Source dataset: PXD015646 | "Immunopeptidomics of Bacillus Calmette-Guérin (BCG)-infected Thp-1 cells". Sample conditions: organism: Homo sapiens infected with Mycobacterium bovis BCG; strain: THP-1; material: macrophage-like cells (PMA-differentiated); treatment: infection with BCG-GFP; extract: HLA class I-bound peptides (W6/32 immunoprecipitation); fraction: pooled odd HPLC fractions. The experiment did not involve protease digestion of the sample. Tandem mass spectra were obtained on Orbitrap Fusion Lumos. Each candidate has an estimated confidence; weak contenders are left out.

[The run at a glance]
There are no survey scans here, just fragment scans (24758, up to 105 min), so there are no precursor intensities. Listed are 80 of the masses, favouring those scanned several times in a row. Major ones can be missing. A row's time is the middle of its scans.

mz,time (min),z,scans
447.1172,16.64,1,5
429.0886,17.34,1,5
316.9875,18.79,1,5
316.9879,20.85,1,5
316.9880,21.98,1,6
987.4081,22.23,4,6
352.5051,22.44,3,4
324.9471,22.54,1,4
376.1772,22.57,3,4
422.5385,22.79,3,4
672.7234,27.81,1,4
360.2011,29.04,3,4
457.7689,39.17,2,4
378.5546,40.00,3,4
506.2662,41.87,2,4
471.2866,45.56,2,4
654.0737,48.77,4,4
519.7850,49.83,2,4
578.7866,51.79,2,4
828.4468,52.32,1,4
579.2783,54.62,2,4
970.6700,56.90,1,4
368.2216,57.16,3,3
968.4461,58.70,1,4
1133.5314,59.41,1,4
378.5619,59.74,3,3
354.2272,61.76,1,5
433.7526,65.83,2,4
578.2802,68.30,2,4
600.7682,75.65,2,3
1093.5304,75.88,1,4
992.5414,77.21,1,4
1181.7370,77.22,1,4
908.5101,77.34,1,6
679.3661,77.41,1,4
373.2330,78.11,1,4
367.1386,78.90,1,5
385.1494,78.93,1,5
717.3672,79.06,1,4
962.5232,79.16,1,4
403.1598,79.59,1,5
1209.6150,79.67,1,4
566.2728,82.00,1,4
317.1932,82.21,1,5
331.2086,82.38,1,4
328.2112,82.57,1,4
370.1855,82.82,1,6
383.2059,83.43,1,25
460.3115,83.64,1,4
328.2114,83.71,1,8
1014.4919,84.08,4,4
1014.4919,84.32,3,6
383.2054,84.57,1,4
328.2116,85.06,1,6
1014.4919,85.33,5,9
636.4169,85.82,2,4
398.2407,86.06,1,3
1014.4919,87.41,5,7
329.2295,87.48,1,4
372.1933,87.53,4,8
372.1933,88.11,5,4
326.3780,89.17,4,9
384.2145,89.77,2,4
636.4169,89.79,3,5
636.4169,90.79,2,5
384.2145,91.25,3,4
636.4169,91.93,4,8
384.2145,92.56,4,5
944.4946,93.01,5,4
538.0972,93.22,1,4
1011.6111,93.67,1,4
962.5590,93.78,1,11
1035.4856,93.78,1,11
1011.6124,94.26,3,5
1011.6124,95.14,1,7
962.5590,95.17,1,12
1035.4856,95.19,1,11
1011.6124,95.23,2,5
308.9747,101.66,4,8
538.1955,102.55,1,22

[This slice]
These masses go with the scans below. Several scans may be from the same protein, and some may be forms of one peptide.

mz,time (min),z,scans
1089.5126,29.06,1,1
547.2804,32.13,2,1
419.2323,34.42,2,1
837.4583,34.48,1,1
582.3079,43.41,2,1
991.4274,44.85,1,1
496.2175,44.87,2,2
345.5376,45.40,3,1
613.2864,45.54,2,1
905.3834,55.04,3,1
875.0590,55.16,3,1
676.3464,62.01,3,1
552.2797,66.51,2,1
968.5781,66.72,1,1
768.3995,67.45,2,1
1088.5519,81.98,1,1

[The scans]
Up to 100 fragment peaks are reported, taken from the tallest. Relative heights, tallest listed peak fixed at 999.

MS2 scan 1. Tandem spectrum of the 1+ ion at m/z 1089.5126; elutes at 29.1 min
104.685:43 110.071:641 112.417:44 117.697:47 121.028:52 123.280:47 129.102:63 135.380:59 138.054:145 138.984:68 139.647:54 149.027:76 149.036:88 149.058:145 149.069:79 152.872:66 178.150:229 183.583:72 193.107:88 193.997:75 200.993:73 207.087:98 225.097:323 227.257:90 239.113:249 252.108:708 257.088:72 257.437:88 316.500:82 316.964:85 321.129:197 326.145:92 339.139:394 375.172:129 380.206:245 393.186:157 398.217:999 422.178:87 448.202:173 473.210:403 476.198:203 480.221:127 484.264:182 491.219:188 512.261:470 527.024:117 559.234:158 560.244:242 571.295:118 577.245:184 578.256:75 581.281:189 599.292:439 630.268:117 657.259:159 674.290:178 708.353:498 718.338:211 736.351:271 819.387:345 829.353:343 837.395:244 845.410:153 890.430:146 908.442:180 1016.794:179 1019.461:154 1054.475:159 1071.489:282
Ion assignments: y4 (491.219), y5 +S (578.256), y7 +HN (829.353), b3 +FIH (398.217), b4 +N (512.261), b5 +S (599.292), b6 +H (736.351), b7 +T (837.395), b8 +A (908.442), y4-H2O (473.210), y5-H2O (560.244), y6-H2O (674.290), b5-H2O (581.281), b6-H2O (718.338), b7-H2O (819.387), b8-H2O (890.430), a4 (484.264), a5 (571.295), a6 (708.353), precursor-H2O (1071.489), SH-H2O internal (207.087), SH internal (225.097), HT internal (239.113), HN internal (252.108), HNS-H2O internal (321.129), SHT internal (326.145), HNS internal (339.139), HNSH internal (476.198), Imm-H (110.071)
Assignment: FIHNSHTAY
ID confidence: very strong, 99%

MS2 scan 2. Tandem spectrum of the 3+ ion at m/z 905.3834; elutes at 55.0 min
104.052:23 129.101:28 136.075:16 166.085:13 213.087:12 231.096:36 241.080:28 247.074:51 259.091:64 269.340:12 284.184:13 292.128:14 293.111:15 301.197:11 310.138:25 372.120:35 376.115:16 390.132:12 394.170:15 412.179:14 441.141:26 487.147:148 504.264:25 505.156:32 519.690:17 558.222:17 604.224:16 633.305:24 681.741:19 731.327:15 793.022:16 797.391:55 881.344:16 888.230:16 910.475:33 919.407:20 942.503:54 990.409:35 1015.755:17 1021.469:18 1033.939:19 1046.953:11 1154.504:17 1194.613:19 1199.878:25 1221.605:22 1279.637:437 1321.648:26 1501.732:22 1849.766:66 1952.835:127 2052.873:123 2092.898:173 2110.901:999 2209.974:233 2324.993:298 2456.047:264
Ion assignments: y4 (504.264), y5 +E (633.305), y9 (1021.469), y12 +TAK (1321.648), y16++ (919.407), y17 +D (1952.835), y19 +GT (2110.901), y20 +V (2209.974), y21 +D (2324.993), y22 +M (2456.047), b2 +EE (259.091), b3 +M (390.132), b4 +D (505.156), b5 +V (604.224), y19-H2O (2092.898), y19-H2O++ (1046.953), b2-H2O (241.080), b3-H2O (372.120), b4-H2O (487.147), a2 (231.096), MD internal (247.074), EMD internal (376.115), Imm-M (104.052)
Assignment: EEMDVGTDEEEETAKESTAEKDEL
ID confidence: strong, 90%

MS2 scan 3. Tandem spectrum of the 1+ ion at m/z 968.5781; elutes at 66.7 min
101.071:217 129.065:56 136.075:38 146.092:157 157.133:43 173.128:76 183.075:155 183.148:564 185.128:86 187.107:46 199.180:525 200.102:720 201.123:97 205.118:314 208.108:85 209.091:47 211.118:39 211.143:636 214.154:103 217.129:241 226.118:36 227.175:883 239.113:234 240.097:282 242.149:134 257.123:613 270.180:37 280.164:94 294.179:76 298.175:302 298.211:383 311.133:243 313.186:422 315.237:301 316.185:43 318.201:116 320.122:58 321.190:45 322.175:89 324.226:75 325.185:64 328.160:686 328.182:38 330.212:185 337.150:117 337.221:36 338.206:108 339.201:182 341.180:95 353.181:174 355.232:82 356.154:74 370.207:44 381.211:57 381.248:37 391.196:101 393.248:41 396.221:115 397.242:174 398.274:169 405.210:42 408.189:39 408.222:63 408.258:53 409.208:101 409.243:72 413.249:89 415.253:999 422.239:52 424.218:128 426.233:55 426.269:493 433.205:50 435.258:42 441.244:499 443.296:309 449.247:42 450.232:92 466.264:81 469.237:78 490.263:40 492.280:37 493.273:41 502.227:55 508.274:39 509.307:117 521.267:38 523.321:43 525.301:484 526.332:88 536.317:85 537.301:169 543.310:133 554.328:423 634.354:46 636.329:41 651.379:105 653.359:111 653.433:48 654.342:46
Ion assignments: y2 +SV (205.118), y3 +L (318.201), y4 +P (415.253), y5 +Q (543.310), b2 +IL (227.175), b3 +A (298.211), b4 +Q (426.269), b5 +Q (554.328), b6 +P (651.379), y2-H2O (187.107), y4-H2O (397.242), y5-H2O (525.301), y6-H2O (653.359), y6-NH3 (654.342), b4-H2O (408.258), b4-NH3 (409.243), b5-H2O (536.317), b5-NH3 (537.301), b6-NH3 (634.354), a2 (199.180), a4 (398.274), a5 (526.332), PLS-H2O internal (280.164), PLS internal (298.175), LAQ internal (313.186), AQQ internal (328.160), QPL internal (339.201), QPLS internal (426.233), LAQQ internal (441.244), Imm-Q (101.071)
Assignment: ILAQQPLSV
ID confidence: very strong, 99%

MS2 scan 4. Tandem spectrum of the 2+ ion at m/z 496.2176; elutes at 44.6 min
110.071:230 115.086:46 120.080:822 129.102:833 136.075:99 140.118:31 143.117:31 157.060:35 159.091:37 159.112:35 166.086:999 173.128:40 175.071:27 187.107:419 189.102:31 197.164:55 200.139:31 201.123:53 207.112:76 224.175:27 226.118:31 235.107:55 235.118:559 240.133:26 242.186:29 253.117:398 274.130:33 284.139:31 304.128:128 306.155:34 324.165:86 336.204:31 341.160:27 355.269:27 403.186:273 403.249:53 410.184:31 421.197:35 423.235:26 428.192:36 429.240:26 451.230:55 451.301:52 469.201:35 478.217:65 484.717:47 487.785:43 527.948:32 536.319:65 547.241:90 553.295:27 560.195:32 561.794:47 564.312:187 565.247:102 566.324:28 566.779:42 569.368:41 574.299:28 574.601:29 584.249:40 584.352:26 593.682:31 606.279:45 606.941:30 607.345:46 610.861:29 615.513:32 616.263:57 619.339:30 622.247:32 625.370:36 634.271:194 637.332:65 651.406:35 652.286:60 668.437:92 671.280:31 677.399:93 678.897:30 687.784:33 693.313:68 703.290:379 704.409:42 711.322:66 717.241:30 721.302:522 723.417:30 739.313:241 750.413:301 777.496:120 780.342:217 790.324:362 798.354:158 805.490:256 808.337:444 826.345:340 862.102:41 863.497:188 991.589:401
Ion assignments: y1 +F (166.086), y2 +S (253.117), b2 +HP (235.118), b3 +W (421.197), b4 +G (478.217), b5 +S (565.247), b6 +S (652.286), b7 +S (739.313), b8 +S (826.345), y2-H2O (235.107), b3-H2O (403.186), b5-H2O (547.241), b6-H2O (634.271), b7-H2O (721.302), b8-H2O (808.337), a7 (711.322), a8 (798.354), SS-H2O internal (157.060), SS internal (175.071), PW internal (284.139), PWG internal (341.160), PWGS internal (428.192), Imm-H (110.071), Imm-F (120.080), Imm-W (159.091)
Assignment: HPWGSSSSF
ID confidence: very strong, 99%
Further peaks fit a co-eluting peptide: KLLDVVHPA/2 at m/z 496.30, with y2 (187.107), b2 (242.186), y3 (324.165), b3 (355.269), y4 (423.235), b5 (569.368), y6 (637.332), b6 (668.437), y7 (750.413), b7 (805.490), y8 (863.497)

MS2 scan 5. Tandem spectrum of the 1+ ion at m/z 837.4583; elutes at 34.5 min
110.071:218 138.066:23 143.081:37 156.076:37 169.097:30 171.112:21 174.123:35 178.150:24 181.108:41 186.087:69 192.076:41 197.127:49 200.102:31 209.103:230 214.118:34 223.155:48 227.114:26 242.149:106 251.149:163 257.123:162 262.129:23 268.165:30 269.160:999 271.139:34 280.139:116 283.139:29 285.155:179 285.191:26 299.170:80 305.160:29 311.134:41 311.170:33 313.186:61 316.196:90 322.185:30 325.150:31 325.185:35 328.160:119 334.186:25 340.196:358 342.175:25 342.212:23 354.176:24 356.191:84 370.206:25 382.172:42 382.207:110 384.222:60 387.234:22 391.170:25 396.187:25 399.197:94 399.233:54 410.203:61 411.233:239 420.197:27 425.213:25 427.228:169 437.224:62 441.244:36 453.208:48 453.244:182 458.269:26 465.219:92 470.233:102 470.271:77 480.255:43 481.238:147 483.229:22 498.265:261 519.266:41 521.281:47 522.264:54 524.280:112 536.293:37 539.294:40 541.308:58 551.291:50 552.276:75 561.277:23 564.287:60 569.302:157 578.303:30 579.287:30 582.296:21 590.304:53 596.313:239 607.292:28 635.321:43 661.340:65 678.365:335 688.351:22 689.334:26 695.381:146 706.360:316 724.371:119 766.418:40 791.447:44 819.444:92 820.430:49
Ion assignments: y2 +HL (269.160), y3 +A (340.196), y4 +A (411.233), y5 +Q (539.294), y6 +G (596.313), y7 +V (695.381), y8 +A (766.418), b2 +AA (143.081), b3 +V (242.149), b4 +G (299.170), b5 +Q (427.228), b6 +A (498.265), b7 +A (569.302), b8 +H (706.360), y2-H2O (251.149), y3-H2O (322.185), y5-NH3 (522.264), y6-NH3 (579.287), b5-NH3 (410.203), b6-H2O (480.255), b6-NH3 (481.238), b7-H2O (551.291), b7-NH3 (552.276), b8-H2O (688.351), b8-NH3 (689.334), a5 (399.233), a6 (470.271), a7 (541.308), a8 (678.365), precursor-H2O (819.444), precursor-NH3 (820.430), AV internal (171.112), AH-CO internal (181.108), GQ internal (186.087), QA internal (200.102), AH internal (209.103), GQA internal (257.123), QAA internal (271.139), AAH internal (280.139), VGQ internal (285.155), GQAA internal (328.160), AVGQ internal (356.191), Imm-H (110.071)
Assignment: AAVGQAAHL
ID confidence: very strong, 99%

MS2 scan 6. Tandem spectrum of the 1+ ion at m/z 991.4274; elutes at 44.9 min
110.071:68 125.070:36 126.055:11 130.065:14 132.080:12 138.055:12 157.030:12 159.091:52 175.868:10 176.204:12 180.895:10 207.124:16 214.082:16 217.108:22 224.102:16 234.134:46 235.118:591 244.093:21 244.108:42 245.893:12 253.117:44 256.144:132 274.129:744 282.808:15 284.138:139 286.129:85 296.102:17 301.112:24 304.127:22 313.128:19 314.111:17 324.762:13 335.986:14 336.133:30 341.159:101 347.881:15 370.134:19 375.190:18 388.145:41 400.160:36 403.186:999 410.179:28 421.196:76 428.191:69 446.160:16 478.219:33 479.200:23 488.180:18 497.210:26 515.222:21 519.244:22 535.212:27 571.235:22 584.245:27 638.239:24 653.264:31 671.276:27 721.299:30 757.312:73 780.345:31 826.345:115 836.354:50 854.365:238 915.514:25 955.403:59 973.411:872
The same neutral mass as scan 4, in a different charge state and at about the same time. Recurring here: scan 4's b2, b3, b4, b8 and y2.
Ion assignments: y2 +SF (253.117), y6 (571.235), y7 +W (757.312), y8 +P (854.365), b2 +HP (235.118), b3 +W (421.196), b4 +G (478.219), b8 (826.345), y8-H2O (836.354), b7-H2O (721.299), a2 (207.124), precursor-H2O (973.411), WG internal (244.108), PW-CO internal (256.144), PW internal (284.138), PWG internal (341.159), PWGS internal (428.191), PWGSS internal (515.222), Imm-H (110.071), Imm-W (159.091)
Assignment: HPWGSSSSF
ID confidence: very strong, 99%

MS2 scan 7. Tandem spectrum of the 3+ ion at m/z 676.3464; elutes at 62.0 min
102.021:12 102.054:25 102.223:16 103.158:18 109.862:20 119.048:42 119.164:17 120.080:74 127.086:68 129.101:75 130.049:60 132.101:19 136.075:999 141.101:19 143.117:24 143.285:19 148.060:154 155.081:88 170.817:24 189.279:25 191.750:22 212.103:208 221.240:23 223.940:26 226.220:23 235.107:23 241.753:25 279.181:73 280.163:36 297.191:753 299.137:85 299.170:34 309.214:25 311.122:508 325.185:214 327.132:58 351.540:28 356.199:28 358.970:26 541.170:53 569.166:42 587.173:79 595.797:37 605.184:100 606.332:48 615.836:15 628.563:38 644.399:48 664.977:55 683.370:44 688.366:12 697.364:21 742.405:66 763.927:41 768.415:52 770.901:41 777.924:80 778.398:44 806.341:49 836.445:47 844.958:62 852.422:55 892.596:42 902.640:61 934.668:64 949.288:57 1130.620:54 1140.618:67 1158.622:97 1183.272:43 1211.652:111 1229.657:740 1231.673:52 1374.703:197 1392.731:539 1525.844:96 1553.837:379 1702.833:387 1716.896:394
Ion assignments: y1 +E (148.060), y2 +Y (311.122), y15 (1702.833), b2 +GP (155.081), b3 +G (212.103), b4 +I (325.185), b11 (1140.618), b12 +A (1211.652), b12++ (606.332), b16 (1553.837), b17 +Y (1716.896), y1-H2O (130.049), b16-H2O++ (768.415), a2 (127.086), a4 (297.191), a16 (1525.844), AY internal (235.107), YY-CO internal (299.137), YY internal (327.132), Imm-E (102.054), Imm-F (120.080), Imm-Y (136.075)
Assignment: GPGIPGRFTKEAGTLAYYE
ID confidence: strong, 90%

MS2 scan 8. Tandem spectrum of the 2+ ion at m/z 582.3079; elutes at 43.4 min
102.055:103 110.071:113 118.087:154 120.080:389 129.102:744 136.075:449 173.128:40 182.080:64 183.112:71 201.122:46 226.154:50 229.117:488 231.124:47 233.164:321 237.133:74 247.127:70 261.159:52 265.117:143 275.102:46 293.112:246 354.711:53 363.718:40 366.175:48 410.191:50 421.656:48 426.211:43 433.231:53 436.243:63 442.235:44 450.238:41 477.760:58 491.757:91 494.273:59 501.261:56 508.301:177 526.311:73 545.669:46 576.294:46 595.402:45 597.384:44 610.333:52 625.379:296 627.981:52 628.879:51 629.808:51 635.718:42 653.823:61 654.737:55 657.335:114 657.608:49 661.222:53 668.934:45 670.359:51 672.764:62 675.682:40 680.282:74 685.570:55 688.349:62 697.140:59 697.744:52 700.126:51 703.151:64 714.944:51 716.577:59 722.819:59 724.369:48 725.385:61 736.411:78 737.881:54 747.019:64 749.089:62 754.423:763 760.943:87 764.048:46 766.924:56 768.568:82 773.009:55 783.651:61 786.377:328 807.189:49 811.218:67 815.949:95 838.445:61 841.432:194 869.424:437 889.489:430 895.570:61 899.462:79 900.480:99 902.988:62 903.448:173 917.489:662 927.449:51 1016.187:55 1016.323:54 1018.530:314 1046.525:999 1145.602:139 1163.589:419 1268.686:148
Ion assignments: y1 +V (118.087), y2 +E (247.127), y3 +Y (410.191), y7 (903.448), b2 +FL (261.159), b4 +KH (526.311), b5 +V (625.379), b6 +E (754.423), b7 +Y (917.489), b8 +E (1046.525), y2-H2O (229.117), b4-H2O (508.301), b6-H2O (736.411), b7-H2O++ (450.238), a2 (233.164), a5 (597.384), a7 (889.489), a8 (1018.530), HV internal (237.133), EY-CO internal (265.117), EY-H2O internal (275.102), EY internal (293.112), HVE internal (366.175), KHVE internal (494.273), Imm-E (102.055), Imm-H (110.071), Imm-F (120.080), Imm-Y (136.075)
Assignment: FLKHVEYEV
ID confidence: very strong, 99%

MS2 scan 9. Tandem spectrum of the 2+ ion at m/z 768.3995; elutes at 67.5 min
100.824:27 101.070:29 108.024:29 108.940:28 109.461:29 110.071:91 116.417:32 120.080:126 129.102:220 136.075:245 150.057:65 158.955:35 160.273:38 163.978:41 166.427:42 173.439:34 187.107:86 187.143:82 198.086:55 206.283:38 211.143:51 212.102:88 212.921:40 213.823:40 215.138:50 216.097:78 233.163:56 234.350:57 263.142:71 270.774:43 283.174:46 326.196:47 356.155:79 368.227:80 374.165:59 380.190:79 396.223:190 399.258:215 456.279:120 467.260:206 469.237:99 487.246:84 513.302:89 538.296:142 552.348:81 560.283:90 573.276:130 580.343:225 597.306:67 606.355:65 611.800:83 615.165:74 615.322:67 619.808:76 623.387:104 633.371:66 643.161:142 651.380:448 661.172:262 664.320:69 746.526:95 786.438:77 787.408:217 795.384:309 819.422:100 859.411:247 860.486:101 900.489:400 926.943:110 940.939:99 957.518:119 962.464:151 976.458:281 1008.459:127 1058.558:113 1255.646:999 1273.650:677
Ion assignments: y1 +M (150.057), y2 +I (263.142), b2 +NP (212.102), b5 +GKY (560.283), b7 +NI (787.408), b8 +L (900.489), b9 +G (957.518), b10 +T (1058.558), b12 +NT (1273.650), b4-NH3 (380.190), b12-H2O (1255.646), PGK internal (283.174), GTNT internal (374.165), Imm-Y (136.075)
Assignment: NPGKYNILGTNTIM
ID confidence: very strong, 99%

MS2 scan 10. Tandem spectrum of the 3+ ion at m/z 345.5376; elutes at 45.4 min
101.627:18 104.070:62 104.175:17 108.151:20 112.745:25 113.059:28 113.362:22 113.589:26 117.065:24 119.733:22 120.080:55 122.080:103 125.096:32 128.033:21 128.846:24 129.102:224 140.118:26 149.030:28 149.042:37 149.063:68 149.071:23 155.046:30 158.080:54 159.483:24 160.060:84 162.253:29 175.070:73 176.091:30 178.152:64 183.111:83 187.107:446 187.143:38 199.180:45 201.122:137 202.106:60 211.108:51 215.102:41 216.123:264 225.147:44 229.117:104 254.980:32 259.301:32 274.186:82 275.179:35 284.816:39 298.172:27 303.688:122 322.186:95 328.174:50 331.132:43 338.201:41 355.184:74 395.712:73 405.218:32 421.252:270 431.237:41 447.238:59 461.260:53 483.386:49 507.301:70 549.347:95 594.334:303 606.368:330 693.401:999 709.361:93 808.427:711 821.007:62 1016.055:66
Ion assignments: y2 +RV (274.186), y3 +F (421.252), y4 +K (549.347), y4++ (275.179), y5 +G (606.368), y5++ (303.688), y6 +S (693.401), y7 +D (808.427), y8++ +L (461.260), y6-H2O++ (338.201), y7-H2O++ (395.712), a2 (199.180), LD-CO internal (201.122), LD internal (229.117), Imm-F (120.080)
Assignment: ILDSGKFRV
ID confidence: very strong, 99%

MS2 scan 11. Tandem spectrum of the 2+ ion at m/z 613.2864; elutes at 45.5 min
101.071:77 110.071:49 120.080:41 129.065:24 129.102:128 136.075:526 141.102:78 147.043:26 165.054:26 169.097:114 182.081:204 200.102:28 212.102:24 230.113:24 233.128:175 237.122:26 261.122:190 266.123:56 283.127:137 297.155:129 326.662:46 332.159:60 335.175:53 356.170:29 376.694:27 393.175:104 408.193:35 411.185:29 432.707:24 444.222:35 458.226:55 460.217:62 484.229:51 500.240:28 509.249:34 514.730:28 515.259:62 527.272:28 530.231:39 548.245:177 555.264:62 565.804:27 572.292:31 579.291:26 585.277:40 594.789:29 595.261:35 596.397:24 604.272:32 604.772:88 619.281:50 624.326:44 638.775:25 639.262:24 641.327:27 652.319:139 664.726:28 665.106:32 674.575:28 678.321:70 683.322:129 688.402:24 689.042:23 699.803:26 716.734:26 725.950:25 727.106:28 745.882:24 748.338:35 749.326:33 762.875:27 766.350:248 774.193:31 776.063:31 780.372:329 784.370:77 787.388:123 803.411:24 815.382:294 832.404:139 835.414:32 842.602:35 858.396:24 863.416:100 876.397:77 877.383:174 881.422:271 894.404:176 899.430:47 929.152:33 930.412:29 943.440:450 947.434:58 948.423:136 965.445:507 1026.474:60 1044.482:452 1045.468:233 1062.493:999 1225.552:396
Ion assignments: y1 +Y (182.081), y2 +T (283.127), y3 +Q (411.185), y4 +H (548.245), y5 +A (619.281), y6 +F (766.350), y7 +Q (894.404), y8 +A (965.445), y9 +P (1062.493), b2 +YP (261.122), b3 +A (332.159), b4 +Q (460.217), b6 +FA (678.321), b7 +H (815.382), b7++ (408.193), b8 +Q (943.440), b9 +T (1044.482), y3-H2O (393.175), y4-H2O (530.231), y6-H2O (748.338), y6-NH3 (749.326), y7-H2O (876.397), y7-NH3 (877.383), y8-H2O (947.434), y8-NH3 (948.423), y9-NH3 (1045.468), b9-H2O (1026.474), a2 (233.128), a7 (787.388), precursor-H2O++ (604.272), precursor-NH3++ (604.772), precursor (1225.552), PA-CO internal (141.102), PA internal (169.097), AQ internal (200.102), QT-H2O internal (212.102), QT internal (230.113), HQ internal (266.123), PAQ internal (297.155), FAH internal (356.170), PAQF internal (444.222), QFAH internal (484.229), PAQFA internal (515.259), PAQFAH internal (652.319), Imm-Q (101.071), Imm-H (110.071), Imm-F (120.080), Imm-Y (136.075)
Assignment: YPAQFAHQTY
ID confidence: very strong, 99%

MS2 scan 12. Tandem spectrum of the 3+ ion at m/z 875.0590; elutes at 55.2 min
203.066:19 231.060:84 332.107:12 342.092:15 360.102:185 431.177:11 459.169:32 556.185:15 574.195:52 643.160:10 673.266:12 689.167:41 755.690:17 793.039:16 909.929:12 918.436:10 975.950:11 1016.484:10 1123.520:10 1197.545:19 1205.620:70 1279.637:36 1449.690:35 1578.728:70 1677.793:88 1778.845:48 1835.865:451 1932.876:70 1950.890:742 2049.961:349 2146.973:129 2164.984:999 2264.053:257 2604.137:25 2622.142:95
Ion assignments: y11 (1205.620), y13 +ED (1449.690), y14 +E (1578.728), y15 +V (1677.793), y16 +T (1778.845), y17 +G (1835.865), y17++ (918.436), y18 +D (1950.890), y18++ (975.950), y19 +V (2049.961), y20 +D (2164.984), y21 +V (2264.053), b2 +DD (231.060), b3 +E (360.102), b4 +V (459.169), b5 +D (574.195), b6 +V (673.266), y17-NH3++ (909.929), y18-H2O (1932.876), y19-H2O++ (1016.484), y20-H2O (2146.973), y21-H2O++ (1123.520), b3-H2O (342.092), b5-H2O (556.185), a2 (203.066), a3 (332.107), a4 (431.177)
Assignment: DDEVDVDGTVEEDLGKSREGSRTD
ID confidence: strong, 90%

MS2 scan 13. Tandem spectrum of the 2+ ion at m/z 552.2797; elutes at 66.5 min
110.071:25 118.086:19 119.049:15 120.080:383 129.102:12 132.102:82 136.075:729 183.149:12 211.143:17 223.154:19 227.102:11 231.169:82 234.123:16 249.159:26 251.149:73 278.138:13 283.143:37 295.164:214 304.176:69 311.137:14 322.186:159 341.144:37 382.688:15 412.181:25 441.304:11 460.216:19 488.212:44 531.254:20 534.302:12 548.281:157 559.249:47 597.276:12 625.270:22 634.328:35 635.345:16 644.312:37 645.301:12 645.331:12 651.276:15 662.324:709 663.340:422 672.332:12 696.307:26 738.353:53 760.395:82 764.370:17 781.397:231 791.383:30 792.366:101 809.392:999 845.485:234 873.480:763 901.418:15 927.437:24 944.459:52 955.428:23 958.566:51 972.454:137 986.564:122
Ion assignments: y1 +I (132.102), y2 +Y (295.164), b2 +HL (251.149), b3 +A (322.186), b5 +PE (548.281), b6 +N (662.324), b7 +F (809.392), b8 +Y (972.454), b3-H2O (304.176), b6-H2O (644.312), b6-NH3 (645.301), b7-H2O (791.383), b7-NH3 (792.366), b8-NH3 (955.428), a2 (223.154), a6 (634.328), a7 (781.397), a8 (944.459), PE internal (227.102), FY-CO internal (283.143), FY internal (311.137), PEN internal (341.144), APEN internal (412.181), PENF internal (488.212), PENFY internal (651.276), Imm-H (110.071), Imm-F (120.080), Imm-Y (136.075)
Assignment: HLAPENFYI
ID confidence: very strong, 99%
Further peaks fit a co-eluting peptide: RLYTEPLLV/2 at m/z 552.33, with y1 (118.086), y2 (231.169), y4 (441.304), b4 (534.302), b5 (663.340), b6 (760.395), b7 (873.480), b8 (986.564)

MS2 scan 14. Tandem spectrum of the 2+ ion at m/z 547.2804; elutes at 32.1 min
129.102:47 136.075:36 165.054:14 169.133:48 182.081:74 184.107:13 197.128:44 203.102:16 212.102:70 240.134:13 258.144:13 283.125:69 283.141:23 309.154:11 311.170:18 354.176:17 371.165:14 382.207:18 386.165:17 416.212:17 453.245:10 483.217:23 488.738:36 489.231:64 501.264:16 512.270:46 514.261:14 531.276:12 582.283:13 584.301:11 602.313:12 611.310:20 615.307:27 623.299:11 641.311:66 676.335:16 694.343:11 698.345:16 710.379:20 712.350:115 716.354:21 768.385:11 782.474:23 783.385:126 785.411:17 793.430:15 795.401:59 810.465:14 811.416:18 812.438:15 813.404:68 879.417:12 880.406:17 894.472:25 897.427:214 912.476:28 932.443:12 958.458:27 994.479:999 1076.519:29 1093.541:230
Ion assignments: y1 +Y (182.081), y2 +T (283.125), y4 +KT (512.270), y5 +E (641.311), y6 +A (712.350), y7 +A (783.385), y8 +N (897.427), y9 +P (994.479), b2 +VP (197.128), b3 +N (311.170), b4 +A (382.207), b5 +A (453.245), b6 +E (582.283), b7 +K (710.379), b9 +TT (912.476), y5-H2O (623.299), y6-H2O (694.343), y8-H2O (879.417), y8-NH3 (880.406), y9-H2O++ (488.738), y9-NH3++ (489.231), b9-H2O (894.472), a2 (169.133), precursor (1093.541), PN-CO internal (184.107), TT internal (203.102), PN internal (212.102), EK-H2O internal (240.134), EK internal (258.144), PNA internal (283.141), PNAA internal (354.176), NAAE internal (386.165), PNAAE internal (483.217), PNAAEK internal (611.310), Imm-Y (136.075)
Assignment: VPNAAEKTTY
ID confidence: very strong, 99%

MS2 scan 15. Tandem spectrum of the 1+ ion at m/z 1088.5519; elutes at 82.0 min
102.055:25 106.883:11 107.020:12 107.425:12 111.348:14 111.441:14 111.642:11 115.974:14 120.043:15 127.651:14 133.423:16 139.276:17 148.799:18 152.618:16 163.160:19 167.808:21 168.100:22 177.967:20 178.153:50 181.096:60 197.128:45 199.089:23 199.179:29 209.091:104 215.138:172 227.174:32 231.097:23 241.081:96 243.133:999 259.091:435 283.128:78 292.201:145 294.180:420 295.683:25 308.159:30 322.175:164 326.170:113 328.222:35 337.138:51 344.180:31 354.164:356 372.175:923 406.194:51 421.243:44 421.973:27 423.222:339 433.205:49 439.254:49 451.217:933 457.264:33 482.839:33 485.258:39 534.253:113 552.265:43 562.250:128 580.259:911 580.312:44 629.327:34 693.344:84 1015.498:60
Ion assignments: y2 +TY (283.128), b2 +[-17.0265]-QP (209.091), b3 +L (322.175), b4 +E (451.217), b5 +E (580.259), b6 +I (693.344), b4-H2O (433.205), b5-H2O (562.250), a2 (181.096), a3 (294.180), a4 (423.222), a5 (552.265), IIT internal (328.222), LEE-H2O internal (354.164), LEE internal (372.175), EIIT internal (457.264), LEEI internal (485.258), Imm-E (102.055)
Assignment: [-17.0265]-QPLEEIITY
ID confidence: very strong, 99%

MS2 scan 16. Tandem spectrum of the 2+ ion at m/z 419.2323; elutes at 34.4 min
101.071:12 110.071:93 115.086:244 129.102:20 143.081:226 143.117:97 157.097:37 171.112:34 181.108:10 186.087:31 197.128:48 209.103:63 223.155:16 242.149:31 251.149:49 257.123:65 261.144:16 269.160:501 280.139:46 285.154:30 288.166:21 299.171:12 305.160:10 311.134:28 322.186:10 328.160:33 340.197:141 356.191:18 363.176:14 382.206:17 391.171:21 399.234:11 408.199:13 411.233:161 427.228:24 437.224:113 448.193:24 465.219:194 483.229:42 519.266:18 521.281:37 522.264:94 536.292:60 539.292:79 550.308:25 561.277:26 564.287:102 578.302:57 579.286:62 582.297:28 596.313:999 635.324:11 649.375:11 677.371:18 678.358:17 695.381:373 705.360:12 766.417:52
Same neutral mass as scan 5, in a different charge state and at about the same time. The peaks in common include scan 5's b5, y2, y3, y4, y5, y6, y7 and y8.
Ion assignments: y2 +HL (269.160), y3 +A (340.197), y4 +A (411.233), y5 +Q (539.292), y6 +G (596.313), y7 +V (695.381), y8 +A (766.417), b2 +AA (143.081), b3 +V (242.149), b4 +G (299.171), b5 +Q (427.228), y2-H2O (251.149), y3-H2O (322.186), y5-NH3 (522.264), y6-NH3 (579.286), y7-NH3 (678.358), a2 (115.086), a5 (399.234), VG-CO internal (129.102), AV-CO internal (143.117), VG internal (157.097), AV internal (171.112), AH-CO internal (181.108), GQ internal (186.087), AH internal (209.103), GQA internal (257.123), AAH internal (280.139), VGQ internal (285.154), GQAA internal (328.160), AVGQ internal (356.191), QAAH internal (408.199), Imm-Q (101.071), Imm-H (110.071)
Assignment: AAVGQAAHL
ID confidence: very strong, 99%

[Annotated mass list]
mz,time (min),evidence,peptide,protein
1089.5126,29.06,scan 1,FIHNSHTAY,FNDC3B
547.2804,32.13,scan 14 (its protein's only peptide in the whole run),VPNAAEKTTY,CLEC16A (rests on one peptide)
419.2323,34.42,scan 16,AAVGQAAHL,CYP1B1
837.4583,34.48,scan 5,AAVGQAAHL,CYP1B1
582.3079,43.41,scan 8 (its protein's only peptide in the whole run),FLKHVEYEV,SNX8 (rests on one peptide)
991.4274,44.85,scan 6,HPWGSSSSF,EBI3
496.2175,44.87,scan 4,HPWGSSSSF,EBI3
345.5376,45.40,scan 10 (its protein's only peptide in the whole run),ILDSGKFRV,SMARCAD1 (rests on one peptide)
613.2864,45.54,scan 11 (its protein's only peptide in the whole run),YPAQFAHQTY,HIPK2 (rests on one peptide)
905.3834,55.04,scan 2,EEMDVGTDEEEETAKESTAEKDEL,HSP90B1
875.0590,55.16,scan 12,DDEVDVDGTVEEDLGKSREGSRTD,HSP90B1
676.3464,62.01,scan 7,GPGIPGRFTKEAGTLAYYE,CHI3L1
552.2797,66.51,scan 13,HLAPENFYI,HEXB
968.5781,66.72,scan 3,ILAQQPLSV,C15orf39
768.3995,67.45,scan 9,NPGKYNILGTNTIM,HNRNPU
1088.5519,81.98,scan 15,[-17.0265]-QPLEEIITY,PTGES2

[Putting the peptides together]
- Scans 2 and 12: 2 peptides of Endoplasmin (HSP90B1, P14625, Homo sapiens). These scans cover residues 22-45 and 780-803 of its 803 residues.